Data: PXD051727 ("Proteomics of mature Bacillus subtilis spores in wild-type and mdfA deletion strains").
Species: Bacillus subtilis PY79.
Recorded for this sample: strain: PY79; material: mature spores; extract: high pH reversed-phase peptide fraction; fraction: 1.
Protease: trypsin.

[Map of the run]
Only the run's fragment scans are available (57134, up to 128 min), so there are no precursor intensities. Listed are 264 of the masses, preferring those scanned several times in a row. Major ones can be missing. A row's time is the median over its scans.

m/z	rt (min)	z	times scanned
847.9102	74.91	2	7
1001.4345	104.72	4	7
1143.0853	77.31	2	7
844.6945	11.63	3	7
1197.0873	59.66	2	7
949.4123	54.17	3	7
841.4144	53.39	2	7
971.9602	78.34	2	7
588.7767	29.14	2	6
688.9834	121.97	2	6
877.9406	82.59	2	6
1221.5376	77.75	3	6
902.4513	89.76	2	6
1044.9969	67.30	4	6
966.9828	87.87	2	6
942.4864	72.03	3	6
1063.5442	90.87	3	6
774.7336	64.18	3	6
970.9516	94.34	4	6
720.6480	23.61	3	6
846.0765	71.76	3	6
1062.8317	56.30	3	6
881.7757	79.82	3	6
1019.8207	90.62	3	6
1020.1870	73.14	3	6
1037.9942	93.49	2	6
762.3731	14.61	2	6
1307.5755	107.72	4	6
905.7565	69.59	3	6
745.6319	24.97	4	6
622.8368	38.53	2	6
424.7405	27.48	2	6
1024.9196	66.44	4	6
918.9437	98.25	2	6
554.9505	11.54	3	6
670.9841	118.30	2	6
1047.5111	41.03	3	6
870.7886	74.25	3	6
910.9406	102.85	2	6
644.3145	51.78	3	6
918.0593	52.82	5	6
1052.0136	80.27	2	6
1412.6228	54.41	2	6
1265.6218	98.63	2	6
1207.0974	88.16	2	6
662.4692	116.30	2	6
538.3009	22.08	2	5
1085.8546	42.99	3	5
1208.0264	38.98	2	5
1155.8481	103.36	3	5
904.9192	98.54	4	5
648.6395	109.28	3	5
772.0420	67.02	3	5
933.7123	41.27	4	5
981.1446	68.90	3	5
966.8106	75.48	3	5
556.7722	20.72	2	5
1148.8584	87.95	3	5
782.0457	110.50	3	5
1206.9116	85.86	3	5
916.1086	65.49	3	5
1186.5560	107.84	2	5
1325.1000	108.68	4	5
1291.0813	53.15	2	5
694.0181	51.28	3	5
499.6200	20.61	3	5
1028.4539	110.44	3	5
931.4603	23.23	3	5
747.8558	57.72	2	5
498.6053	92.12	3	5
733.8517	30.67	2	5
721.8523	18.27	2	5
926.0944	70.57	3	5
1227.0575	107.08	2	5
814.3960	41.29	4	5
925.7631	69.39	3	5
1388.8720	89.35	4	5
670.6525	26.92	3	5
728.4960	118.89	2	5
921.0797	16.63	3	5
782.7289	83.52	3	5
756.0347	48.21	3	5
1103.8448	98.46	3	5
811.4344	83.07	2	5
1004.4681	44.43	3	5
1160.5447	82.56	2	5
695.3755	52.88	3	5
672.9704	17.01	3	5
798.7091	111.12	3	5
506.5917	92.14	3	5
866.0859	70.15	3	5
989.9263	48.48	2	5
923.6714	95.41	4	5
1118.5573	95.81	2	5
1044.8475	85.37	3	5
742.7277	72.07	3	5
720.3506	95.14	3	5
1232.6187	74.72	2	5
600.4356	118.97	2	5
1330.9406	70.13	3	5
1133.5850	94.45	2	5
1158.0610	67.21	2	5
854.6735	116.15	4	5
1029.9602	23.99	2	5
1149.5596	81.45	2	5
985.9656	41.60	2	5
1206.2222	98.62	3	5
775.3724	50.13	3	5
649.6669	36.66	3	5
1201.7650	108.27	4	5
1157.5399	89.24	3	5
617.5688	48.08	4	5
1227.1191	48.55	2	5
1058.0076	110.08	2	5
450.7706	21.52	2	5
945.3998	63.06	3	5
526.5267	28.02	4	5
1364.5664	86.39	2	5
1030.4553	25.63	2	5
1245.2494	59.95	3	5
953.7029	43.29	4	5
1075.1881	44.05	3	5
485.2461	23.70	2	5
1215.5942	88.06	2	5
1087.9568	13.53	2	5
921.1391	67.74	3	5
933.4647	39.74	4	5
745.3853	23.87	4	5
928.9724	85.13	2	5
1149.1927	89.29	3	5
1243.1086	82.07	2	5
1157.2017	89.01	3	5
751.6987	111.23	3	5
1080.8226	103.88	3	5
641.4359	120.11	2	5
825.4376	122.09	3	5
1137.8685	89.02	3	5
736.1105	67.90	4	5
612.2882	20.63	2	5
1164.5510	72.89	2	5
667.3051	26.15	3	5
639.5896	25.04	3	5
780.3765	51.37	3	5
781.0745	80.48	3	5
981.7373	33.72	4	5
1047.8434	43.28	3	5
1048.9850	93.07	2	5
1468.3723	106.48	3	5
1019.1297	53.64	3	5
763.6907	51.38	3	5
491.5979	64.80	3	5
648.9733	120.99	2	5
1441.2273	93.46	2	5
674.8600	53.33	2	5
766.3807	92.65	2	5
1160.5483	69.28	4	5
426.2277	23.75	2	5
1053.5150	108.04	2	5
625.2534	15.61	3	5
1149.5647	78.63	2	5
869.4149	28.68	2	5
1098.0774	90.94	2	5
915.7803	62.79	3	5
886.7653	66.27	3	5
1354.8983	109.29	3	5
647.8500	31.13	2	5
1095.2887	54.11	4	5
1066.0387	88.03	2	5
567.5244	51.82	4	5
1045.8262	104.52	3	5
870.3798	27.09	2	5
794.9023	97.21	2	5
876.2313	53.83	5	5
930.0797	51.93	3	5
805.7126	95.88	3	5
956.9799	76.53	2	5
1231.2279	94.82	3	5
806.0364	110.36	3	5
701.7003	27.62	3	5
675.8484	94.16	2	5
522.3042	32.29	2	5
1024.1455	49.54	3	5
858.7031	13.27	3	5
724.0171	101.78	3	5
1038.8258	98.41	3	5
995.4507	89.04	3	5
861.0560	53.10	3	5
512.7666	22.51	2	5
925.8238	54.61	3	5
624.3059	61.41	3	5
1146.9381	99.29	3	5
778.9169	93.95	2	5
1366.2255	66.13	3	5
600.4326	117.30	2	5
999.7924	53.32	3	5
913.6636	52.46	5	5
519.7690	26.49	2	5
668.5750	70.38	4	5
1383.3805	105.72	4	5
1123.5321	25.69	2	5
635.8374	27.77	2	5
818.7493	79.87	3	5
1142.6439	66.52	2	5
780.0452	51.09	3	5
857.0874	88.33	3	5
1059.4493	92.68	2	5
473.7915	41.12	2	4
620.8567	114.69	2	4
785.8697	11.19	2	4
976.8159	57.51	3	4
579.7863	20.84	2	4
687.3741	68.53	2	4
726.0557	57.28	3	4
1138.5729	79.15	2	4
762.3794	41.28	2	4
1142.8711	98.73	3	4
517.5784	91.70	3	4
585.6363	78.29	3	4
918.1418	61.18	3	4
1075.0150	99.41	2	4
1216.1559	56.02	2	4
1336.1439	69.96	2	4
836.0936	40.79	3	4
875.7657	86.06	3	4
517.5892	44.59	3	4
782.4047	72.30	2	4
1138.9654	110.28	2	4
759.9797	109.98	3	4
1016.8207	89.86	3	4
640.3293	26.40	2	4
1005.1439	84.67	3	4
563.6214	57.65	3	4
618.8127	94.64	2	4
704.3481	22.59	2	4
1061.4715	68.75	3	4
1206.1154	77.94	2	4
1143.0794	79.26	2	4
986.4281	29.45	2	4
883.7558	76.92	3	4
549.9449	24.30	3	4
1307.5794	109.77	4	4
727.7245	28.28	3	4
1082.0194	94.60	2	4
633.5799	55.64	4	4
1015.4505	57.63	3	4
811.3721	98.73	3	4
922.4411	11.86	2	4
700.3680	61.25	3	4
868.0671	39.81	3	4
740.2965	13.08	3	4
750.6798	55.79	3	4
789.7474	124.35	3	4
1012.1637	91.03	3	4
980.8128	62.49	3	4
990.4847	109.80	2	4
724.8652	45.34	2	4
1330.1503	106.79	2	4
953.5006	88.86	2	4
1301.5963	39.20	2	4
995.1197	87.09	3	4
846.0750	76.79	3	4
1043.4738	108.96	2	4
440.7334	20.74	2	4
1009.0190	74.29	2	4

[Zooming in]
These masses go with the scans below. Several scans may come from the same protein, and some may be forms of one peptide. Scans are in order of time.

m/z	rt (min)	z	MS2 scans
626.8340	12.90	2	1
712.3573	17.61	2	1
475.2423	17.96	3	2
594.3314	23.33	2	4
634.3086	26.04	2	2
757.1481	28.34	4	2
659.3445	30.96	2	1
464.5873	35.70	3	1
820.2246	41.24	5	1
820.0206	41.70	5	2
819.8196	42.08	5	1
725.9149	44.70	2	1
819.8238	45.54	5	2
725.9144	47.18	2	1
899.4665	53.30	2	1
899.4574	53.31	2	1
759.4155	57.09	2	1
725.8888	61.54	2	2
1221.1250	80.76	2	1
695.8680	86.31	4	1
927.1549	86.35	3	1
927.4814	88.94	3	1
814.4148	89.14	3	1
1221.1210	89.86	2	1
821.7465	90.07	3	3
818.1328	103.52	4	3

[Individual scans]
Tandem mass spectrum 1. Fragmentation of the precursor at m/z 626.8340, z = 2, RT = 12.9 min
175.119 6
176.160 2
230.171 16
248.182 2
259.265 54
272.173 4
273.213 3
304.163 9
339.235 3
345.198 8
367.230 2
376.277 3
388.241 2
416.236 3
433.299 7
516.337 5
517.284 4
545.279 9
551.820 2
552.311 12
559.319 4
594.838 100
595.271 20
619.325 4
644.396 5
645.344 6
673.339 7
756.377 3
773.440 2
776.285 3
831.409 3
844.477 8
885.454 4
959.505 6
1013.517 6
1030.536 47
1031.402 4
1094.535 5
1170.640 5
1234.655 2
Assignment: [TMT6plex]-DAEQM[Oxidation]GK[TMT6plex] (90%)
Source protein: Protein translocase subunit SecA (secA, P28366)
Identified fragments: 594.838 -> precursor-CH4SO++, 230.171 -> intact tag, 545.279 -> b3, 844.477 -> y6-CH4SO, 345.198 -> b1, 673.339 -> b4, 433.299 -> y2, 645.344 -> a4, 516.337 -> y3-CH4SO, 644.396 -> y4-CH4SO, 517.284 -> a3, 756.377 -> b5-CH4SO, 416.236 -> b2, 376.277 -> y1, 388.241 -> a2, 773.440 -> y5-CH4SO

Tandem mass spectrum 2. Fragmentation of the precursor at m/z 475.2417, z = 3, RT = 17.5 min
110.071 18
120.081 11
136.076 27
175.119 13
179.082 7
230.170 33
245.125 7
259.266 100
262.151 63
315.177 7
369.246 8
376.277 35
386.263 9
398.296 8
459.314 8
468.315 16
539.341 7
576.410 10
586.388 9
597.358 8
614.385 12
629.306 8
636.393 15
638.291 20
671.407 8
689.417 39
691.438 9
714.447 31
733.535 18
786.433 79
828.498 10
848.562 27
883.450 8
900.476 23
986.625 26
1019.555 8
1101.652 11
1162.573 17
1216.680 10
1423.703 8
Assignment: [TMT6plex]-RVEGN[Deamidated]NFDSR (99%)
Source protein: Protein translocase subunit SecA (secA, P28366)
Identified fragments: 786.433 -> b5, 262.151 -> y2, 230.170 -> intact tag, 900.476 -> b6, 638.291 -> y5, 1162.573 -> b8, 468.315 -> b2-NH3, 175.119 -> y1, 614.385 -> b3, 120.081 -> imm(F), 586.388 -> a3, 883.450 -> b6-NH3, 671.407 -> b4, 597.358 -> b3-NH3, 245.125 -> y2-NH3

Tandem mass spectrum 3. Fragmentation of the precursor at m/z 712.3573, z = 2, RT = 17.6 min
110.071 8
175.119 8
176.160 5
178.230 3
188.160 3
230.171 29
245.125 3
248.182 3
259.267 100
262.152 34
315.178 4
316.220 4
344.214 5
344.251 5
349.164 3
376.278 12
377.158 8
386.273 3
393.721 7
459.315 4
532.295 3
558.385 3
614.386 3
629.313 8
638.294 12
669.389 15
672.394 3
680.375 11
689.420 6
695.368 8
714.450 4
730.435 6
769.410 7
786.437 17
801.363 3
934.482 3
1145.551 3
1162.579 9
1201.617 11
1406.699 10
The same neutral mass as scan 2, in a different charge state and at about the same time. Recurring here: that scan's b3, b5, b8, y1, y2 and y5.
Assignment: [TMT6plex]-RVEGN[Deamidated]NFDSR (95%)
Source protein: Protein translocase subunit SecA (secA, P28366)
Identified fragments: 262.152 -> y2, 230.171 -> intact tag, 786.437 -> b5, 638.294 -> y5, 1162.579 -> b8, 175.119 -> y1, 377.158 -> y6++, 769.410 -> b5-NH3, 393.721 -> b5++, 1145.551 -> b8-NH3, 386.273 -> b1, 245.125 -> y2-NH3, 614.386 -> b3

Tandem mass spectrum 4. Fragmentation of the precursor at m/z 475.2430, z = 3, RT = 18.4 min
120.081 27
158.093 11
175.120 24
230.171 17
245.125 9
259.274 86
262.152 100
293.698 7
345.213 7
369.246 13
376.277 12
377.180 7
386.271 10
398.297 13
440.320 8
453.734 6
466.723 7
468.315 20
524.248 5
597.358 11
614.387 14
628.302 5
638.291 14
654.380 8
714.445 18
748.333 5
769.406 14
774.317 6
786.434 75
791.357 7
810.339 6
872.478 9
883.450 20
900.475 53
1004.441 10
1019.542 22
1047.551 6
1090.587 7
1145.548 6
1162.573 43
The same precursor as scan 2. The peaks in common include that scan's b3, b5, b6, b8, y1, y2 and y5.
Assignment: [TMT6plex]-RVEGN[Deamidated]NFDSR (98%)
Source protein: Protein translocase subunit SecA (secA, P28366)
Identified fragments: 262.152 -> y2, 786.434 -> b5, 900.475 -> b6, 1162.573 -> b8, 120.081 -> imm(F), 175.120 -> y1, 468.315 -> b2-NH3, 883.450 -> b6-NH3, 230.171 -> intact tag, 769.406 -> b5-NH3, 614.387 -> b3, 638.291 -> y5, 597.358 -> b3-NH3, 158.093 -> y1-NH3, 386.271 -> b1, 872.478 -> a6, 245.125 -> y2-NH3, 654.380 -> b4-NH3, 377.180 -> y3, 810.339 -> y7, 1047.551 -> b7, 1145.548 -> b8-NH3, 524.248 -> y4

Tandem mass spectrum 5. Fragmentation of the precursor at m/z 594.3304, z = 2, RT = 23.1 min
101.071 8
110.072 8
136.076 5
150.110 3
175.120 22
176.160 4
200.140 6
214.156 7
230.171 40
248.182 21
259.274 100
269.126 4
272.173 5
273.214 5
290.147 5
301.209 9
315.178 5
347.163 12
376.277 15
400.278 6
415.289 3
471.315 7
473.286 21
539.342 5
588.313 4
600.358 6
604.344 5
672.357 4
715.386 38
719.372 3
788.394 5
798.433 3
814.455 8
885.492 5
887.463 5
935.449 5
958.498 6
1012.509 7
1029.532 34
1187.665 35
Assignment: [TMT6plex]-AVAEDVAQR (99%)
Source protein: Protein translocase subunit SecA (secA, P28366)
Identified fragments: 230.171 -> intact tag, 715.386 -> b5, 1187.665 -> precursor, 175.120 -> y1, 473.286 -> y4, 301.209 -> b1, 814.455 -> b6, 101.071 -> imm(Q), 471.315 -> b3, 400.278 -> b2, 600.358 -> b4, 788.394 -> y7, 885.492 -> b7, 887.463 -> y8, 273.214 -> a1, 588.313 -> y5

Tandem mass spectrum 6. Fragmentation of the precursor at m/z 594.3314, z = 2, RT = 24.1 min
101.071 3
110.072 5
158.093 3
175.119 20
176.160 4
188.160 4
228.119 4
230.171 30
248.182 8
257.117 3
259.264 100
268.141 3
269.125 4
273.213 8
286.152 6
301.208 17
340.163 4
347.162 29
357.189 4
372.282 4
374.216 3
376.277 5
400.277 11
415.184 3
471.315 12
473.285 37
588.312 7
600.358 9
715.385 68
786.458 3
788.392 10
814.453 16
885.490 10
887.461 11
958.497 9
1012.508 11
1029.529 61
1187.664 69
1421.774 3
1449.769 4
Same precursor as scan 5. The peaks in common include that scan's b5, b6, b7, y1, y4, y5, y7 and y8.
Assignment: [TMT6plex]-AVAEDVAQR (99%)
Source protein: Protein translocase subunit SecA (secA, P28366)
Identified fragments: 1187.664 -> precursor, 715.385 -> b5, 473.285 -> y4, 230.171 -> intact tag, 175.119 -> y1, 301.208 -> b1, 814.453 -> b6, 471.315 -> b3, 400.277 -> b2, 887.461 -> y8, 885.490 -> b7, 788.392 -> y7, 600.358 -> b4, 273.213 -> a1, 588.312 -> y5, 286.152 -> y2-NH3, 357.189 -> y3-NH3, 372.282 -> a2, 101.071 -> imm(Q), 374.216 -> y3, 158.093 -> y1-NH3, 415.184 -> internal VAED, 786.458 -> a6

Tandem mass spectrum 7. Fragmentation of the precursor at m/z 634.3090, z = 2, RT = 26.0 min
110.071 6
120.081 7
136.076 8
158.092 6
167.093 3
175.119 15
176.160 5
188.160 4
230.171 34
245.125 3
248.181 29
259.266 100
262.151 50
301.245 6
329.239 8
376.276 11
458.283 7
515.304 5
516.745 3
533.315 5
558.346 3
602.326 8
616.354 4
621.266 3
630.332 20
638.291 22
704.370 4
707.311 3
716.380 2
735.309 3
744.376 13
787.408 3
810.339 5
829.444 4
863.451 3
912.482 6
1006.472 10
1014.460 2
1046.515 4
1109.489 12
Compared with scan 3, this peptide measures about 156.10 Da lighter. The peaks in common include scan 3's y1, y2 and y5. Shifted by that mass: scan 3's b3 to 458.283 (b2 here), b5 to 630.332 (b4 here), b8 to 1006.472 (b7 here).
Assignment: [TMT6plex]-VEGN[Deamidated]NFDSR (99%)
Source protein: Protein translocase subunit SecA (secA, P28366)
Identified fragments: 262.151 -> y2, 230.171 -> intact tag, 638.291 -> y5, 630.332 -> b4, 175.119 -> y1, 744.376 -> b5, 1006.472 -> b7, 329.239 -> b1, 458.283 -> b2, 120.081 -> imm(F), 301.245 -> a1, 158.092 -> y1-NH3, 515.304 -> b3, 810.339 -> y7, 245.125 -> y2-NH3, 621.266 -> y5-NH3, 735.309 -> y6-H2O, 716.380 -> a5

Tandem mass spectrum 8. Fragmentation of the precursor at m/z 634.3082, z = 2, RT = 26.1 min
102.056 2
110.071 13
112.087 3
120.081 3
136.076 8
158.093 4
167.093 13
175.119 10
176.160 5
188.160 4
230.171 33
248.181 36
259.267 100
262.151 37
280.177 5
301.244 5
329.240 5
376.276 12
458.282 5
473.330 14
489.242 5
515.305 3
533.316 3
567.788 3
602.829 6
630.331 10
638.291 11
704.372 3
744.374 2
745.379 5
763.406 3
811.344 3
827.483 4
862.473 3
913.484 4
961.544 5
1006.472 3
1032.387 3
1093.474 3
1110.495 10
Same precursor as scan 7 and at about the same time. Shared peaks include scan 7's b2, b3, b4, b5, b7, y1, y2 and y5.
Assignment: [TMT6plex]-VEGN[Deamidated]NFDSR (99%)
Source protein: Protein translocase subunit SecA (secA, P28366)
Identified fragments: 262.151 -> y2, 230.171 -> intact tag, 638.291 -> y5, 175.119 -> y1, 630.331 -> b4, 329.240 -> b1, 301.244 -> a1, 458.282 -> b2, 158.093 -> y1-NH3, 515.305 -> b3, 1006.472 -> b7, 120.081 -> imm(F), 112.087 -> imm(R-NH3), 102.056 -> imm(E), 744.374 -> b5

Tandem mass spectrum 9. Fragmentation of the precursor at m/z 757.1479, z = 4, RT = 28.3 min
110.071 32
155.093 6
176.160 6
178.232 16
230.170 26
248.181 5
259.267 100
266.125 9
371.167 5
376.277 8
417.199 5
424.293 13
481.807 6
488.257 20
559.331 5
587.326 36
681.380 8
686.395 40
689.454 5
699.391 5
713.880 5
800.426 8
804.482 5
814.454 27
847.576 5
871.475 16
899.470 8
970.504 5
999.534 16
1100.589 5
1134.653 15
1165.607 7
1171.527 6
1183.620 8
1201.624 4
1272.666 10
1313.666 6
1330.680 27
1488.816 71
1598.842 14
Assignment: [TMT6plex]-EEVVQGQTTAHQPQEGDDNK[TMT6plex]K[TMT6plex] (99%)
Source protein: Protein translocase subunit SecA (secA, P28366)
Identified fragments: 1488.816 -> y9, 686.395 -> b4, 587.326 -> b3, 110.071 -> imm(H), 814.454 -> b5, 230.170 -> intact tag, 488.257 -> b2, 999.534 -> b7, 871.475 -> b6, 1134.653 -> y6, 424.293 -> y3++, 1272.666 -> b10, 266.125 -> internal HQ, 376.277 -> y1, 1183.620 -> b9-H2O, 800.426 -> y10-NH3++, 481.807 -> y4++, 847.576 -> y3, 1100.589 -> b8, 559.331 -> a3, 1201.624 -> b9

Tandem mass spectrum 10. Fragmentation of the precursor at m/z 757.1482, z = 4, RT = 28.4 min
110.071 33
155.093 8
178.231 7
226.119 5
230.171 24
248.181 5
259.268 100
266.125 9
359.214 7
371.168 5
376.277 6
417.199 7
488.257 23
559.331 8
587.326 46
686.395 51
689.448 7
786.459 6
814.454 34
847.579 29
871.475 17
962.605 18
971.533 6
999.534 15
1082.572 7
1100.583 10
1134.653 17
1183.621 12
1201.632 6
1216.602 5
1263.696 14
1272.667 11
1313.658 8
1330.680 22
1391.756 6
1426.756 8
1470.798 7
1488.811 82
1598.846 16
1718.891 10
The same precursor as scan 9 and at about the same time. Recurring here: that scan's b7, b8, b9, b10, y1, y3, y6 and y9.
Assignment: [TMT6plex]-EEVVQGQTTAHQPQEGDDNK[TMT6plex]K[TMT6plex] (99%)
Source protein: Protein translocase subunit SecA (secA, P28366)
Identified fragments: 1488.811 -> y9, 686.395 -> b4, 587.326 -> b3, 814.454 -> b5, 110.071 -> imm(H), 847.579 -> y3, 230.171 -> intact tag, 488.257 -> b2, 962.605 -> y4, 1134.653 -> y6, 871.475 -> b6, 1598.846 -> y10-H2O, 999.534 -> b7, 1263.696 -> y7, 1183.621 -> b9-H2O, 1272.667 -> b10, 1100.583 -> b8, 266.125 -> internal HQ, 559.331 -> a3, 1470.798 -> y9-H2O, 359.214 -> b1, 1082.572 -> b8-H2O, 1391.756 -> y8, 1201.632 -> b9, 971.533 -> a7, 376.277 -> y1, 786.459 -> a5, 226.119 -> internal QP

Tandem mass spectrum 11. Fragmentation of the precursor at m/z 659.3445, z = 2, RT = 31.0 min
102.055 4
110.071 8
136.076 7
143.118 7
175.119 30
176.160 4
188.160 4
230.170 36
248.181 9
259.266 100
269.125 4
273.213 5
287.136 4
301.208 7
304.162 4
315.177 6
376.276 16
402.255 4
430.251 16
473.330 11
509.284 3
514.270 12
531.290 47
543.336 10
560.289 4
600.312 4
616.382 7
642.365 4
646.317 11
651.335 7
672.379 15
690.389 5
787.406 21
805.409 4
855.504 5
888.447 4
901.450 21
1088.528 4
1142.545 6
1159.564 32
Assignment: [TMT6plex]-AEIEN[Deamidated]NLER (99%)
Source protein: Protein translocase subunit SecA (secA, P28366)
Identified fragments: 531.290 -> y4, 230.170 -> intact tag, 175.119 -> y1, 787.406 -> b5, 901.450 -> b6, 430.251 -> b2, 672.379 -> b4, 646.317 -> y5, 543.336 -> b3, 301.208 -> b1, 273.213 -> a1, 402.255 -> a2, 102.055 -> imm(E), 287.136 -> y2-NH3, 304.162 -> y2, 888.447 -> y7

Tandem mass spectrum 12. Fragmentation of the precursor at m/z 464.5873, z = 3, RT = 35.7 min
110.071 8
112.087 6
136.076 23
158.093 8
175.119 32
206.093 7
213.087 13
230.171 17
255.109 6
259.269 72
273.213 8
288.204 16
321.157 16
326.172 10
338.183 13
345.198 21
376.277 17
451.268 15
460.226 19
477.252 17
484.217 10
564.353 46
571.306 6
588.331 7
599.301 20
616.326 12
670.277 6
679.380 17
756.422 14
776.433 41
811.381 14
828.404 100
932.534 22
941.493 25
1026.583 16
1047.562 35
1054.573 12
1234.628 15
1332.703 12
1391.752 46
Assignment: [TMT6plex]-DDRPDLIYR (99%)
Source protein: Protein translocase subunit SecA (secA, P28366)
Identified fragments: 828.404 -> b5, 564.353 -> y4, 1391.752 -> precursor, 776.433 -> y6, 1047.562 -> y8, 175.119 -> y1, 941.493 -> b6, 136.076 -> imm(Y), 932.534 -> y7, 345.198 -> b1, 599.301 -> b3-NH3, 460.226 -> b2, 230.171 -> intact tag, 679.380 -> y5, 1026.583 -> a7, 321.157 -> y2-NH3, 451.268 -> y3, 811.381 -> b5-NH3, 338.183 -> y2, 213.087 -> internal PD, 616.326 -> b3, 1054.573 -> b7, 326.172 -> internal PDL, 484.217 -> internal DRPD, 158.093 -> y1-NH3, 588.331 -> a3, 112.087 -> imm(R-NH3)

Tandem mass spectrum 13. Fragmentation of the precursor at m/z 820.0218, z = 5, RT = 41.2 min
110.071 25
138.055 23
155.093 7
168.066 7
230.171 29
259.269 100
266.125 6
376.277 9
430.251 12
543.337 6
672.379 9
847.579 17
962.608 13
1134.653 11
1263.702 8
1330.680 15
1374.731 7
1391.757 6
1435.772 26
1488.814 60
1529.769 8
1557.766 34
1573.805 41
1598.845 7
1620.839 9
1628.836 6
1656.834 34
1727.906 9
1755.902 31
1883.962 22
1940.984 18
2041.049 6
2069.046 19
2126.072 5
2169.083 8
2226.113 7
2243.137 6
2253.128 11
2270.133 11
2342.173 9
Assignment: [TMT6plex]-AEIEN[Deamidated]NLEREEVVQGQTTAHQPQEGDDNK[TMT6plex]K[TMT6plex] via the M+1 peak (85%); other (15%)
Source protein: Protein translocase subunit SecA (secA, P28366)
Identified fragments: 1488.814 -> y9, 1557.766 -> b11, 1656.834 -> b12, 1755.902 -> b13, 230.171 -> intact tag, 110.071 -> imm(H), 1883.962 -> b14, 2069.046 -> b16, 1940.984 -> b15, 847.579 -> y3, 962.608 -> y4, 430.251 -> b2, 2253.128 -> b18-H2O, 1134.653 -> y6, 672.379 -> b4, 2342.173 -> b19, 376.277 -> y1, 1727.906 -> a13, 1529.769 -> a11, 1263.702 -> y7, 1374.731 -> y8-NH3, 266.125 -> internal HQ, 1391.757 -> y8, 543.337 -> b3, 2041.049 -> a16, 1628.836 -> a12

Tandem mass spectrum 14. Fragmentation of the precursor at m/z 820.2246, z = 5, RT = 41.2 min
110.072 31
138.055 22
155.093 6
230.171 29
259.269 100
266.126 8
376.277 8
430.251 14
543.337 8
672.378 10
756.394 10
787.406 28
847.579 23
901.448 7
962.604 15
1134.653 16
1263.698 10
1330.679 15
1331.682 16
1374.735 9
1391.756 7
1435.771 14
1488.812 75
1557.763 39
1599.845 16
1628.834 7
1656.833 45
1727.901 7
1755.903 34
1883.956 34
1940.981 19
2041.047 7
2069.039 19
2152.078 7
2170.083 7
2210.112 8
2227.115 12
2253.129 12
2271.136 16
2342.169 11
Assignment: [TMT6plex]-AEIEN[Deamidated]NLEREEVVQGQTTAHQPQEGDDNK[TMT6plex]K[TMT6plex] via the M+2 peak (90%)
Source protein: Protein translocase subunit SecA (secA, P28366)
Identified fragments: 1488.812 -> y9, 1656.833 -> b12, 1557.763 -> b11, 1755.903 -> b13, 1883.956 -> b14, 110.072 -> imm(H), 230.171 -> intact tag, 787.406 -> b5, 847.579 -> y3, 2069.039 -> b16, 1940.981 -> b15, 1134.653 -> y6, 1599.845 -> y10-NH3, 2271.136 -> b18, 962.604 -> y4, 430.251 -> b2, 2253.129 -> b18-H2O, 2342.169 -> b19, 1263.698 -> y7, 672.378 -> b4, 1374.735 -> y8-NH3, 376.277 -> y1, 266.126 -> internal HQ, 543.337 -> b3, 2170.083 -> b17, 1727.901 -> a13, 2041.047 -> a16, 1628.834 -> a12, 1391.756 -> y8, 901.448 -> b6, 2152.078 -> b17-H2O

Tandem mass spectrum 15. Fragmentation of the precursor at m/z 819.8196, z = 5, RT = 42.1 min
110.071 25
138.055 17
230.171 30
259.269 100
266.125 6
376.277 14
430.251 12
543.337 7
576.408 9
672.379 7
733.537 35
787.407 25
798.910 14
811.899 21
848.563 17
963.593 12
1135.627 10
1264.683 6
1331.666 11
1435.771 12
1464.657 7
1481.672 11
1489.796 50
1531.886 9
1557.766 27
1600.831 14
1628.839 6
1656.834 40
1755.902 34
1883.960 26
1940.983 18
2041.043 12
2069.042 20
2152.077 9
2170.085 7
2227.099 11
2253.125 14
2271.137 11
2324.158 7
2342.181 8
Relative to scan 11, this peptide measures about 2777.39 Da heavier. Shared peaks include that scan's b2, b3 and b4.
Assignment: [TMT6plex]-AEIENNLEREEVVQGQTTAHQPQEGDDN[Deamidated]K[TMT6plex]K[TMT6plex] (85%); [TMT6plex]-AEIEN[Deamidated]NLEREEVVQGQTTAHQPQEGDDNK[TMT6plex]K[TMT6plex] (5%)
These differ only in where the modification sits.
Source protein: Protein translocase subunit SecA (secA, P28366)
Identified fragments for the leading candidate: 1489.796 -> y9, 733.537 -> y2, 230.171 -> intact tag, 1557.766 -> b26-H2O++, 110.071 -> imm(H), 848.563 -> y3, 376.277 -> y1, 2253.125 -> b18-NH3, 1600.831 -> y10-NH3, 963.593 -> y4, 430.251 -> b2, 2152.077 -> b17-NH3, 672.379 -> b4, 2324.158 -> b19-NH3, 543.337 -> b3, 1264.683 -> y7

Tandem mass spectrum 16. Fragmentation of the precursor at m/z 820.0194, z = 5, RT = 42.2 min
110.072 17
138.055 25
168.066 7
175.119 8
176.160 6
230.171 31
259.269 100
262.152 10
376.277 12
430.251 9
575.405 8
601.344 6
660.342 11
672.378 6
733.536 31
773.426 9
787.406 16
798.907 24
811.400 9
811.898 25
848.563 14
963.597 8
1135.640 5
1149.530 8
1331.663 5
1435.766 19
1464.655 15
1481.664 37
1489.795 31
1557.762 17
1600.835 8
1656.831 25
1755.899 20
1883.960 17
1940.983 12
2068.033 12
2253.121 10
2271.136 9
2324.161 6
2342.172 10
Relative to scan 15, the neutral mass is about 1.00 Da heavier. Shared peaks include scan 15's b2, b4, y1, y2, y3, y4 and y9.
Assignment: [TMT6plex]-AEIEN[Deamidated]NLEREEVVQGQTTAHQPQEGDDN[Deamidated]K[TMT6plex]K[TMT6plex] (98%)
Source protein: Protein translocase subunit SecA (secA, P28366)
Identified fragments: 733.536 -> y2, 1489.795 -> y9, 230.171 -> intact tag, 1656.831 -> b12, 1755.899 -> b13, 1557.762 -> b11, 110.072 -> imm(H), 1883.960 -> b14, 787.406 -> b5, 848.563 -> y3, 376.277 -> y1, 1940.983 -> b15, 2342.172 -> b19, 2253.121 -> b18-H2O, 2271.136 -> b18, 430.251 -> b2, 963.597 -> y4, 1600.835 -> y10-NH3, 672.378 -> b4, 2324.161 -> b19-H2O, 1135.640 -> y6

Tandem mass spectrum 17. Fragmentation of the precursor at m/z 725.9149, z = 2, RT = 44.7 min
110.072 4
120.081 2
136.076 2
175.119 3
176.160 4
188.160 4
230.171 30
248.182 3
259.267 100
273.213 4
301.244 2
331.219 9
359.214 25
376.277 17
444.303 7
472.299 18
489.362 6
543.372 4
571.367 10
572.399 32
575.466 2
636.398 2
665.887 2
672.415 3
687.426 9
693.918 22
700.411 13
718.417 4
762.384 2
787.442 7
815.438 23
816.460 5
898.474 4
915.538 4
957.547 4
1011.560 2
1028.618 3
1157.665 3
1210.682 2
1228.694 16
Assignment: [TMT6plex]-EIVEN[Deamidated]M[Oxidation]IK[TMT6plex] (99%)
Source protein: Protein translocase subunit SecA (secA, P28366)
Identified fragments: 572.399 -> y3-CH4SO, 230.171 -> intact tag, 359.214 -> b1, 815.438 -> b5, 693.918 -> precursor-CH4SO++, 472.299 -> b2, 376.277 -> y1, 700.411 -> b4, 571.367 -> b3, 687.426 -> y4-CH4SO, 331.219 -> a1, 444.303 -> a2, 787.442 -> a5, 489.362 -> y2, 915.538 -> y6-CH4SO, 543.372 -> a3, 898.474 -> b6-CH4SO, 1028.618 -> y7-CH4SO, 672.415 -> a4, 636.398 -> y3, 1011.560 -> b7-CH4SO

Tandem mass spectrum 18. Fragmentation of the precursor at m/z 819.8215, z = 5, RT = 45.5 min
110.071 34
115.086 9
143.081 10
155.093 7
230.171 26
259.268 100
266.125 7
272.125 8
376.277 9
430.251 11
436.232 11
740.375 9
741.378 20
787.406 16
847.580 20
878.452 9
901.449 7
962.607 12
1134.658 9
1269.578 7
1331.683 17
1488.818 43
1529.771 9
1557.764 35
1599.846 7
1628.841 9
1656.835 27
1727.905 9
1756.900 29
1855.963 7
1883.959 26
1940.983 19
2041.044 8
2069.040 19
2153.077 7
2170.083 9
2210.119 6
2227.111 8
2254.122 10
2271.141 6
Relative to scan 16, this peptide measures about 0.99 Da lighter. The peaks in common include scan 16's b2, b5, b11, b12, b14, b15, b18 and y1. Moved by the same mass: that scan's y3 to 847.580, y4 to 962.607, y6 to 1134.658, y9 to 1488.818.
Assignment: [TMT6plex]-AEIEN[Deamidated]NLEREEVVQGQTTAHQPQEGDDNK[TMT6plex]K[TMT6plex] (95%)
Source protein: Protein translocase subunit SecA (secA, P28366)
Identified fragments: 1488.818 -> y9, 1557.764 -> b11, 110.071 -> imm(H), 1656.835 -> b12, 230.171 -> intact tag, 1883.959 -> b14, 847.580 -> y3, 2069.040 -> b16, 1940.983 -> b15, 787.406 -> b5, 962.607 -> y4, 430.251 -> b2, 2254.122 -> b18-NH3, 878.452 -> b13++, 376.277 -> y1, 2170.083 -> b17, 1628.841 -> a12, 1134.658 -> y6, 1529.771 -> a11, 2041.044 -> a16, 266.125 -> internal HQ, 1599.846 -> y10-NH3, 2153.077 -> b17-NH3, 1855.963 -> a14, 901.449 -> b6, 2271.141 -> b18

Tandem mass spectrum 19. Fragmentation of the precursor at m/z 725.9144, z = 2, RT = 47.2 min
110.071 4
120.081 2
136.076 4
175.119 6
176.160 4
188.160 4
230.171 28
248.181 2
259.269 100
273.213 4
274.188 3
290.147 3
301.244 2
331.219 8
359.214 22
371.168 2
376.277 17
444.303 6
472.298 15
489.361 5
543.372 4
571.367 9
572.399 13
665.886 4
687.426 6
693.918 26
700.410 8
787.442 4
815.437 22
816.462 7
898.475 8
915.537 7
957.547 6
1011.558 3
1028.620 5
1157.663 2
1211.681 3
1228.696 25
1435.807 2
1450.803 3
The same precursor as scan 17, but 2 min later. Shared peaks include scan 17's b1, b2, b3, b4, b5, y1 and y2.
Assignment: [TMT6plex]-EIVEN[Deamidated]M[Oxidation]IK[TMT6plex] (99%)
Source protein: Protein translocase subunit SecA (secA, P28366)
Identified fragments: 230.171 -> intact tag, 693.918 -> precursor-CH4SO++, 815.437 -> b5, 359.214 -> b1, 376.277 -> y1, 472.298 -> b2, 572.399 -> y3-CH4SO, 571.367 -> b3, 700.410 -> b4, 898.475 -> b6-CH4SO, 331.219 -> a1, 915.537 -> y6-CH4SO, 444.303 -> a2, 687.426 -> y4-CH4SO, 1028.620 -> y7-CH4SO, 489.361 -> y2, 787.442 -> a5, 543.372 -> a3, 1011.558 -> b7-CH4SO

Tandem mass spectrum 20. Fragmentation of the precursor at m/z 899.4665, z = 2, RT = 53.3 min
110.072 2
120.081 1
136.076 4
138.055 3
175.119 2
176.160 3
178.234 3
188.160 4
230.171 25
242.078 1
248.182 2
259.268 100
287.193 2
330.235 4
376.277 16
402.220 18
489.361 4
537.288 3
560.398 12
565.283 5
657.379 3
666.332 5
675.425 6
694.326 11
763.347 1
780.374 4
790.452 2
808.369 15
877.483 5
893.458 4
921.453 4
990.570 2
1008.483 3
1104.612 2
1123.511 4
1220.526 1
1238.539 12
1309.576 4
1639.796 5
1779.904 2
Assignment: [TMT6plex]-GDYENLSDDALK[TMT6plex] (99%)
Source protein: Protein translocase subunit SecA (secA, P28366)
Identified fragments: 230.171 -> intact tag, 402.220 -> b2, 376.277 -> y1, 808.369 -> b5, 560.398 -> y3, 1238.539 -> b9, 694.326 -> b4, 675.425 -> y4, 666.332 -> a4, 565.283 -> b3, 877.483 -> y6, 136.076 -> imm(Y), 489.361 -> y2, 921.453 -> b6, 1123.511 -> b8, 893.458 -> a6, 1309.576 -> b10, 780.374 -> a5, 537.288 -> a3, 1008.483 -> b7, 287.193 -> b1, 790.452 -> y5, 990.570 -> y7, 1104.612 -> y8, 1220.526 -> b9-H2O

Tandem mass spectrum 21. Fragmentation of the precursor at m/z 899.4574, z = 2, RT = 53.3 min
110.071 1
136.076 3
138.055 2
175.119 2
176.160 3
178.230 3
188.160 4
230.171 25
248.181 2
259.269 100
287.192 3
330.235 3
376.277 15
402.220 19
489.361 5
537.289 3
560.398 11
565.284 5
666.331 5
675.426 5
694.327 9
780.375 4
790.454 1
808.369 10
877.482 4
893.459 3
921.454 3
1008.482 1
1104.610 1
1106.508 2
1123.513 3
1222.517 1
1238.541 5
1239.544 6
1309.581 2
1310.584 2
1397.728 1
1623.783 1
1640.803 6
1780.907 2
The same precursor as scan 20 and at about the same time. The peaks in common include scan 20's b10, y1, y2, y3, y4, y5, y6 and y8.
Assignment: [TMT6plex]-GDYENLSDDALK[TMT6plex] (90%)
Source protein: Protein translocase subunit SecA (secA, P28366)
Identified fragments: 230.171 -> intact tag, 402.220 -> b2, 376.277 -> y1, 560.398 -> y3, 808.369 -> b5, 694.327 -> b4, 1239.544 -> b9 isotope, 1238.541 -> b9, 666.331 -> a4, 565.284 -> b3, 675.426 -> y4, 489.361 -> y2, 877.482 -> y6, 780.375 -> a5, 1123.513 -> b8, 537.289 -> a3, 893.459 -> a6, 136.076 -> imm(Y), 287.192 -> b1, 921.454 -> b6, 1310.584 -> b10 isotope, 1309.581 -> b10, 1008.482 -> b7, 790.454 -> y5, 1104.610 -> y8

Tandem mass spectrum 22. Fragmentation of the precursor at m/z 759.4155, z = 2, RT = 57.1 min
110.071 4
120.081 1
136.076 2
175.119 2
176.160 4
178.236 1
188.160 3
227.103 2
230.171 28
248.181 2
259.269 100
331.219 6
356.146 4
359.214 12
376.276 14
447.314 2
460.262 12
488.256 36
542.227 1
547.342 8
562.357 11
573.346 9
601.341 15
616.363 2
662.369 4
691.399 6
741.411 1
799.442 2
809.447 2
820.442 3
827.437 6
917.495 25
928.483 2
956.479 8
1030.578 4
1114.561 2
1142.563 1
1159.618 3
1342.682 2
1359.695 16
Assignment: [TMT6plex]-EELPEEWK[TMT6plex] (99%)
Source protein: Protein translocase subunit SecA (secA, P28366)
Identified fragments: 488.256 -> b2, 230.171 -> intact tag, 917.495 -> y5, 601.341 -> b3, 376.276 -> y1, 359.214 -> b1, 460.262 -> a2, 562.357 -> y2, 573.346 -> a3, 956.479 -> b6, 691.399 -> y3, 331.219 -> a1, 827.437 -> b5, 1030.578 -> y6, 356.146 -> internal PEE, 820.442 -> y4, 1159.618 -> y7, 928.483 -> a6, 227.103 -> internal PE, 799.442 -> a5, 1114.561 -> a7, 542.227 -> internal PEEW, 1142.563 -> b7

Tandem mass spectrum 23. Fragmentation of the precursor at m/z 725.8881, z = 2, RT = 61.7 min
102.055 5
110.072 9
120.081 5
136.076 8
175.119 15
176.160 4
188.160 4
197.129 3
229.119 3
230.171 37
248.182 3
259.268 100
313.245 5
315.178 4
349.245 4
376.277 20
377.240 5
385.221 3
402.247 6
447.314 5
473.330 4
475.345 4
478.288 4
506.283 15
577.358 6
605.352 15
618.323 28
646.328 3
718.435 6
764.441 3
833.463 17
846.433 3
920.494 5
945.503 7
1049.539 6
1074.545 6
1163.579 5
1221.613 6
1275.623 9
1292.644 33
Assignment: [TMT6plex]-FEVIDSENLR (99%)
Source protein: Protein translocase subunit SecA (secA, P28366)
Identified fragments: 230.171 -> intact tag, 618.323 -> y5, 833.463 -> b5, 175.119 -> y1, 506.283 -> b2, 605.352 -> b3, 945.503 -> y8, 718.435 -> b4, 577.358 -> a3, 1074.545 -> y9, 1049.539 -> b7, 402.247 -> y3, 102.055 -> imm(E), 377.240 -> b1, 1163.579 -> b8, 120.081 -> imm(F), 920.494 -> b6, 349.245 -> a1, 478.288 -> a2, 846.433 -> y7, 385.221 -> y3-NH3

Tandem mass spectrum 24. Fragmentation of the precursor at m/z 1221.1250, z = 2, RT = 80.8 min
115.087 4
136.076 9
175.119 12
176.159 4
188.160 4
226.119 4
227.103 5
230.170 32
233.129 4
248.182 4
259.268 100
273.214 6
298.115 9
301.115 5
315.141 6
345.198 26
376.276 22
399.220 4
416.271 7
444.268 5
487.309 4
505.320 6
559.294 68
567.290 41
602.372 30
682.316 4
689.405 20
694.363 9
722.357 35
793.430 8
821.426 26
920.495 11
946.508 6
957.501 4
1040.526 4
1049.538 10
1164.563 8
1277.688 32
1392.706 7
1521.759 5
Assignment: [TMT6plex]-DVDYVVEDGQVVIVDSFTGR (99%)
Source protein: Protein translocase subunit SecA (secA, P28366)
Identified fragments: 559.294 -> b3, 567.290 -> y5, 722.357 -> b4, 1277.688 -> y12, 230.170 -> intact tag, 345.198 -> b1, 821.426 -> b5, 175.119 -> y1, 920.495 -> b6, 1049.538 -> b7, 694.363 -> a4, 136.076 -> imm(Y), 1164.563 -> b8, 793.430 -> a5, 1392.706 -> y13, 416.271 -> a2, 1521.759 -> y14, 301.115 -> internal DGQ, 444.268 -> b2, 1040.526 -> y19-NH3++, 682.316 -> y6

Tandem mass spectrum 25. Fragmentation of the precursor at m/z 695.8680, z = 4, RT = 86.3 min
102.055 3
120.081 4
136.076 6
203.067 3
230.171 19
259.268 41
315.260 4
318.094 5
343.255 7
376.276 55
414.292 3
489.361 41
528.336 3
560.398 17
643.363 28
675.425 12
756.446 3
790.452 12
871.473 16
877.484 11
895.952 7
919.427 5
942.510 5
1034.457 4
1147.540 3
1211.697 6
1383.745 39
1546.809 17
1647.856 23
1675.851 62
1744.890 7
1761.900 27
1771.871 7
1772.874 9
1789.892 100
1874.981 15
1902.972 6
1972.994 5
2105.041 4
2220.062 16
Assignment: [TMT6plex]-IANDIDAIRGDYENLSDDALK[TMT6plex] via the M+1 peak (98%)
Source protein: Protein translocase subunit SecA (secA, P28366)
Identified fragments: 1789.892 -> b14, 1675.851 -> b13, 376.276 -> y1, 489.361 -> y2, 1383.745 -> b11, 643.363 -> b4, 1761.900 -> a14, 1647.856 -> a13, 230.171 -> intact tag, 560.398 -> y3, 1546.809 -> b12, 2220.062 -> b18, 871.473 -> b6, 1874.981 -> a15, 675.425 -> y4, 790.452 -> y5, 877.484 -> y6, 1772.874 -> b14-NH3, 1771.871 -> b14-H2O, 343.255 -> b1, 136.076 -> imm(Y), 1902.972 -> b15, 1211.697 -> b9, 1972.994 -> b16-NH3, 318.094 -> internal SDD, 942.510 -> b7, 2105.041 -> b17, 315.260 -> a1, 756.446 -> b5, 528.336 -> b3, 414.292 -> b2, 102.055 -> imm(E), 203.067 -> internal SD

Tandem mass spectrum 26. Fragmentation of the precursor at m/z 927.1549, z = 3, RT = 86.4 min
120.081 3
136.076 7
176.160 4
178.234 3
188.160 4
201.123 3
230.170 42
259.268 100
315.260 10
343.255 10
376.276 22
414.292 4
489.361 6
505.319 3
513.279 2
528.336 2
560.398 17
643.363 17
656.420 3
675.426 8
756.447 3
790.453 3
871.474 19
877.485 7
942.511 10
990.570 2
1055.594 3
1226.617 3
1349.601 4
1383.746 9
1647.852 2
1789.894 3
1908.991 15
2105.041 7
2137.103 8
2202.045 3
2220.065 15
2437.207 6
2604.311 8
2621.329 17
Compared with scan 20, the neutral mass is about 981.52 Da heavier. Recurring here: scan 20's y1, y2, y3, y4, y5, y6 and y7. Shifted by that mass: scan 20's b2 to 1383.746 (b11 here), b5 to 1789.894 (b14 here), b8 to 2105.041 (b17 here), b9 to 2220.065 (b18 here).
Assignment: [TMT6plex]-IANDIDAIRGDYENLSDDALK[TMT6plex] (99%)
Source protein: Protein translocase subunit SecA (secA, P28366)
Identified fragments: 230.170 -> intact tag, 376.276 -> y1, 871.474 -> b6, 560.398 -> y3, 643.363 -> b4, 2220.065 -> b18, 1908.991 -> y15, 315.260 -> a1, 942.511 -> b7, 343.255 -> b1, 1383.746 -> b11, 675.426 -> y4, 2137.103 -> y17, 136.076 -> imm(Y), 2105.041 -> b17, 877.485 -> y6, 489.361 -> y2, 2437.207 -> y20, 414.292 -> b2, 1055.594 -> b8, 2202.045 -> b18-H2O, 756.447 -> b5, 1789.894 -> b14, 790.453 -> y5, 201.123 -> internal LS, 990.570 -> y7, 528.336 -> b3

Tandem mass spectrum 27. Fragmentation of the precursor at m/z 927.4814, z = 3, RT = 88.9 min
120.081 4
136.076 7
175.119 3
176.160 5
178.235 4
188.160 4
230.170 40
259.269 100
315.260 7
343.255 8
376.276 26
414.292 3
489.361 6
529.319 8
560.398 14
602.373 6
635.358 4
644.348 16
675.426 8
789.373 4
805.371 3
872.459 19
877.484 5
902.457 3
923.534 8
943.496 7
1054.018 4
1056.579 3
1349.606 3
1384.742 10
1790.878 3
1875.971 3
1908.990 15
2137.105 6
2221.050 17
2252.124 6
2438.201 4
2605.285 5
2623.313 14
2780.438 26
Against scan 26, this peptide measures about 0.98 Da heavier. Recurring here: scan 26's b2, y1, y2, y3, y4, y6, y15 and y17. Moved by the same mass: scan 26's b3 to 529.319, b4 to 644.348, b6 to 872.459, b7 to 943.496, b8 to 1056.579.
Assignment: [TMT6plex]-IAN[Deamidated]DIDAIRGDYENLSDDALK[TMT6plex] (99%)
Source protein: Protein translocase subunit SecA (secA, P28366)
Identified fragments: 230.170 -> intact tag, 376.276 -> y1, 2780.438 -> precursor, 872.459 -> b6, 2221.050 -> b18, 644.348 -> b4, 1908.990 -> y15, 560.398 -> y3, 1384.742 -> b11, 343.255 -> b1, 529.319 -> b3, 675.426 -> y4, 136.076 -> imm(Y), 943.496 -> b7, 315.260 -> a1, 2137.105 -> y17, 489.361 -> y2, 2252.124 -> y18, 877.484 -> y6, 635.358 -> b10++, 2438.201 -> y20, 414.292 -> b2, 1056.579 -> b8, 1790.878 -> b14

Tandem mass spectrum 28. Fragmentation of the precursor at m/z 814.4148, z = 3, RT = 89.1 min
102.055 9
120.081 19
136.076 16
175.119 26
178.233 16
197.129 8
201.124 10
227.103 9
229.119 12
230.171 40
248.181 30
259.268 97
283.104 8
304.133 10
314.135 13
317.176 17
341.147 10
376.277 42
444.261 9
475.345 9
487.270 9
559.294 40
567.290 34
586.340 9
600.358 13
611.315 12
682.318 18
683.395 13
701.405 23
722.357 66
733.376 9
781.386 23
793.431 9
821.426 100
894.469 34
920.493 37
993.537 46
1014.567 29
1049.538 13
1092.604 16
Same neutral mass as scan 24, in a different charge state, but 8 min later. The peaks in common include scan 24's b3, b4, b5, b6, b7, y1, y5 and y6.
Assignment: [TMT6plex]-DVDYVVEDGQVVIVDSFTGR (99%)
Source protein: Protein translocase subunit SecA (secA, P28366)
Identified fragments: 821.426 -> b5, 722.357 -> b4, 993.537 -> y9, 559.294 -> b3, 230.171 -> intact tag, 920.493 -> b6, 567.290 -> y5, 894.469 -> y8, 175.119 -> y1, 781.386 -> y7, 120.081 -> imm(F), 682.318 -> y6, 136.076 -> imm(Y), 1092.604 -> y10, 1049.538 -> b7, 229.119 -> internal VE, 201.124 -> internal VE-CO, 793.431 -> a5, 102.055 -> imm(E)

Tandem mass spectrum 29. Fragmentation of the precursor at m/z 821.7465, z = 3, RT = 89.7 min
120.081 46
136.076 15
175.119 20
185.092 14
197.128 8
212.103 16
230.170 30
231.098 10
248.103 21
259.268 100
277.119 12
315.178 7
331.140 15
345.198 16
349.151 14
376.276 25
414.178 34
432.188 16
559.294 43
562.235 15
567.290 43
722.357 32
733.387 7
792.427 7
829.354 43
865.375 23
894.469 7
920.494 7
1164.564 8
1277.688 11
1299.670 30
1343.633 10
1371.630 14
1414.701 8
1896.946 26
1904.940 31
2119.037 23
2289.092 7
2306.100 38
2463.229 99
Relative to scan 24, this peptide measures about 21.98 Da heavier. Recurring here: that scan's b1, b3, b4, b6, y1, y5 and y12. Shifted by that mass: that scan's y13 to 1414.701.
Assignment: [TMT6plex]-DVDYVVEDGQVVIVDSFTGR with a sodium ion in place of a proton (+21.982 Da) (unlocalised) (90%)
Source protein: Protein translocase subunit SecA (secA, P28366)
Identified fragments: 2463.229 -> precursor, 120.081 -> imm(F), 567.290 -> y5, 559.294 -> b3, 722.357 -> b4, 1904.940 -> y17, 230.170 -> intact tag, 1896.946 -> b15, 2119.037 -> y19, 175.119 -> y1, 345.198 -> b1, 136.076 -> imm(Y), 1371.630 -> b10, 1277.688 -> y12, 1343.633 -> a10, 1414.701 -> y13, 894.469 -> y8, 920.494 -> b6, 315.178 -> y3-H2O

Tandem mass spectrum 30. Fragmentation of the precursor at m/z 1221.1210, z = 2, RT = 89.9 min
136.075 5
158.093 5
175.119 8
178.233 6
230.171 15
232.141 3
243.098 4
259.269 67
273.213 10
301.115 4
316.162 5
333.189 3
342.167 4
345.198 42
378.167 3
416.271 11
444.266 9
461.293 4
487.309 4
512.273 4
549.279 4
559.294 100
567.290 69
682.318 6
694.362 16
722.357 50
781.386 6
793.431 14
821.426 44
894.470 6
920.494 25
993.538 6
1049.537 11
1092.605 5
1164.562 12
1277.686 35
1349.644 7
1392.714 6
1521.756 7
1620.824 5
Same neutral mass as scan 28, in a different charge state. Shared peaks include that scan's b7, y1, y5, y6, y7, y8, y9 and y10.
Assignment: [TMT6plex]-DVDYVVEDGQVVIVDSFTGR (99%)
Source protein: Protein translocase subunit SecA (secA, P28366)
Identified fragments: 559.294 -> b3, 567.290 -> y5, 722.357 -> b4, 821.426 -> b5, 345.198 -> b1, 1277.686 -> y12, 920.494 -> b6, 694.362 -> a4, 230.171 -> intact tag, 793.431 -> a5, 1164.562 -> b8, 416.271 -> a2, 1049.537 -> b7, 444.266 -> b2, 175.119 -> y1, 1349.644 -> b10, 1521.756 -> y14, 993.538 -> y9, 781.386 -> y7, 682.318 -> y6, 1392.714 -> y13, 894.470 -> y8, 1092.605 -> y10, 136.075 -> imm(Y), 1620.824 -> y15, 158.093 -> y1-NH3, 316.162 -> y3-NH3, 301.115 -> internal DGQ, 549.279 -> y5-H2O, 232.141 -> y2, 378.167 -> internal VDY, 333.189 -> y3

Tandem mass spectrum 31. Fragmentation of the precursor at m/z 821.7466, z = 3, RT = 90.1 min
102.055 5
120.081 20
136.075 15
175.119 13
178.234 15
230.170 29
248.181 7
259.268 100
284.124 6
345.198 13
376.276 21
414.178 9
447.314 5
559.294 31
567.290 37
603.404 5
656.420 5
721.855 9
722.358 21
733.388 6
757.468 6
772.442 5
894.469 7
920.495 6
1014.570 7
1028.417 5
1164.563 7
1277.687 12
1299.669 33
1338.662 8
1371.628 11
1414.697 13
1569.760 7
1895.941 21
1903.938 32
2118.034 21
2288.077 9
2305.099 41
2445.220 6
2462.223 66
The same precursor as scan 29 and at about the same time. Recurring here: that scan's b4, b6, b10, y1, y5, y8, y12 and y13.
Assignment: [TMT6plex]-DVDYVVEDGQVVIVDSFTGR, carrying a sodium ion in place of a proton (+21.982 Da) at an undetermined site (90%)
Source protein: Protein translocase subunit SecA (secA, P28366)
Identified fragments: 567.290 -> y5, 559.294 -> b3, 230.170 -> intact tag, 722.358 -> b4, 120.081 -> imm(F), 136.075 -> imm(Y), 175.119 -> y1, 1414.697 -> y13, 345.198 -> b1, 1277.687 -> y12, 1371.628 -> b10, 1569.760 -> b12, 894.469 -> y8, 920.495 -> b6, 102.055 -> imm(E)

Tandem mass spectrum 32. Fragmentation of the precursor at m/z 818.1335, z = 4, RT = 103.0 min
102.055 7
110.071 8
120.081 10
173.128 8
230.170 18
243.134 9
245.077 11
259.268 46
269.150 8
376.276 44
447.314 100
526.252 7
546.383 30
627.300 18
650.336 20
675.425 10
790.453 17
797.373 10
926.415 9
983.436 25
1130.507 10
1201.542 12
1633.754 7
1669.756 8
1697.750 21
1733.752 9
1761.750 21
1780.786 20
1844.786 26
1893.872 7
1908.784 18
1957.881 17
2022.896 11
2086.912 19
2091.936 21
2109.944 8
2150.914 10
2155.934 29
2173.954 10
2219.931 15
Assignment: [TMT6plex]-EYQM[Oxidation]EGFAM[Dioxidation]FEHMIESIEDEVAK[TMT6plex] (45%); [TMT6plex]-EYQM[Oxidation]EGFAMFEHM[Dioxidation]IESIEDEVAK[TMT6plex] (40%); other (15%)
These differ only in where the modification sits.
Source protein: Protein translocase subunit SecA (secA, P28366)
Identified fragments for the leading candidate: 447.314 -> y2, 376.276 -> y1, 546.383 -> y3, 1844.786 -> b13-CH4SO, 983.436 -> b6, 650.336 -> b3, 2086.912 -> b15-CH4SO, 1908.784 -> b13, 230.170 -> intact tag, 1957.881 -> b14-CH4SO, 790.453 -> y5, 2219.931 -> b16-H2O, 1201.542 -> b8, 245.077 -> internal ED, 2150.914 -> b15, 120.081 -> imm(F), 1130.507 -> b7, 675.425 -> y4, 797.373 -> b4, 2173.954 -> b16-CH4SO, 926.415 -> b5, 243.134 -> internal IE, 110.071 -> imm(H), 102.055 -> imm(E)

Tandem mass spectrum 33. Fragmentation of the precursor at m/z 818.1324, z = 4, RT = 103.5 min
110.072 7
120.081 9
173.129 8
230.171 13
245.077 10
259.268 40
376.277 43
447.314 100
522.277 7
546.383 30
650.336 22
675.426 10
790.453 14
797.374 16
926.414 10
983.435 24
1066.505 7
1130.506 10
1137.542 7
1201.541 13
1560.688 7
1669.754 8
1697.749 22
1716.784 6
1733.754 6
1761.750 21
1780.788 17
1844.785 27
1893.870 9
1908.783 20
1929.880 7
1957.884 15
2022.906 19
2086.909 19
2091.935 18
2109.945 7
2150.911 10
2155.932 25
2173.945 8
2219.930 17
Assignment: [TMT6plex]-EYQM[Oxidation]EGFAMFEHM[Dioxidation]IESIEDEVAK[TMT6plex] (45%); [TMT6plex]-EYQM[Oxidation]EGFAM[Dioxidation]FEHMIESIEDEVAK[TMT6plex] (40%); other (15%)
These differ only in where the modification sits.
Source protein: Protein translocase subunit SecA (secA, P28366)
Identified fragments for the leading candidate: 447.314 -> y2, 376.277 -> y1, 546.383 -> y3, 1844.785 -> b13-CH4SO, 983.435 -> b6, 650.336 -> b3, 1908.783 -> b13, 2086.909 -> b15-CH4SO, 2219.930 -> b16-H2O, 797.374 -> b4, 790.453 -> y5, 230.171 -> intact tag, 1201.541 -> b8, 2150.911 -> b15, 675.426 -> y4, 1130.506 -> b7, 926.414 -> b5, 245.077 -> internal ED, 120.081 -> imm(F), 2173.945 -> b16-CH4SO, 110.072 -> imm(H), 522.277 -> b2, 1137.542 -> b8-CH4SO, 1066.505 -> b7-CH4SO

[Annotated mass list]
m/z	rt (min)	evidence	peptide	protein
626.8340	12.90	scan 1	[TMT6plex]-DAEQM[Oxidation]GK[TMT6plex]	secA
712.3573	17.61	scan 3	[TMT6plex]-RVEGN[Deamidated]NFDSR	secA
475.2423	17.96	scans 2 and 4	[TMT6plex]-RVEGN[Deamidated]NFDSR	secA
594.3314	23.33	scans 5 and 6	[TMT6plex]-AVAEDVAQR	secA
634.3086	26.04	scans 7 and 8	[TMT6plex]-VEGN[Deamidated]NFDSR	secA
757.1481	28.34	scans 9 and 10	[TMT6plex]-EEVVQGQTTAHQPQEGDDNK[TMT6plex]K[TMT6plex]	secA
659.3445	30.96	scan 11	[TMT6plex]-AEIEN[Deamidated]NLER	secA
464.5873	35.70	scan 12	[TMT6plex]-DDRPDLIYR	secA
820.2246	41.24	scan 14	[TMT6plex]-AEIEN[Deamidated]NLEREEVVQGQTTAHQPQEGDDNK[TMT6plex]K[TMT6plex] via the M+2 peak	secA
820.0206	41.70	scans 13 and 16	[TMT6plex]-AEIEN[Deamidated]NLEREEVVQGQTTAHQPQEGDDN[Deamidated]K[TMT6plex]K[TMT6plex]	secA
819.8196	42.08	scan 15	[TMT6plex]-AEIENNLEREEVVQGQTTAHQPQEGDDN[Deamidated]K[TMT6plex]K[TMT6plex] (site uncertain)	secA
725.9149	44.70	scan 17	[TMT6plex]-EIVEN[Deamidated]M[Oxidation]IK[TMT6plex]	secA
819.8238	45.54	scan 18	[TMT6plex]-AEIEN[Deamidated]NLEREEVVQGQTTAHQPQEGDDNK[TMT6plex]K[TMT6plex]	secA
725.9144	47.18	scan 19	[TMT6plex]-EIVEN[Deamidated]M[Oxidation]IK[TMT6plex]	secA
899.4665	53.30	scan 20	[TMT6plex]-GDYENLSDDALK[TMT6plex]	secA
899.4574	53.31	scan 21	[TMT6plex]-GDYENLSDDALK[TMT6plex]	secA
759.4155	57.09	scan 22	[TMT6plex]-EELPEEWK[TMT6plex]	secA
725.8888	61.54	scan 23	[TMT6plex]-FEVIDSENLR	secA
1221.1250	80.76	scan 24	[TMT6plex]-DVDYVVEDGQVVIVDSFTGR	secA
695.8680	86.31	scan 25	[TMT6plex]-IANDIDAIRGDYENLSDDALK[TMT6plex] via the M+1 peak	secA
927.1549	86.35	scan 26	[TMT6plex]-IANDIDAIRGDYENLSDDALK[TMT6plex]	secA
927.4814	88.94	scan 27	[TMT6plex]-IAN[Deamidated]DIDAIRGDYENLSDDALK[TMT6plex]	secA
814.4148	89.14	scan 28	[TMT6plex]-DVDYVVEDGQVVIVDSFTGR	secA
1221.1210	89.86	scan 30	[TMT6plex]-DVDYVVEDGQVVIVDSFTGR	secA
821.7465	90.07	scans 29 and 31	[TMT6plex]-DVDYVVEDGQVVIVDSFTGR with a sodium ion in place of a proton (+21.982 Da) (unlocalised)	secA
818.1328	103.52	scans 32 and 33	[TMT6plex]-EYQM[Oxidation]EGFAM[Dioxidation]FEHMIESIEDEVAK[TMT6plex] (site uncertain)	secA

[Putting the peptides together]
- Scans 1, 2, 3, 4, 5, 6, 7, 8, 9, 10, 11, 12, 13, 14, 15, 16, 17, 18, 19, 20, 21, 22, 23, 24, 25, 26, 27, 28, 29, 30, 31, 32 and 33: 15 peptides of Protein translocase subunit SecA (secA, P28366). These scans cover residues 22-42, 137-143, 303-322, 401-409, 417-425, 584-593, 615-632, 646-653, 751-773 and 778-807 of its 841 residues.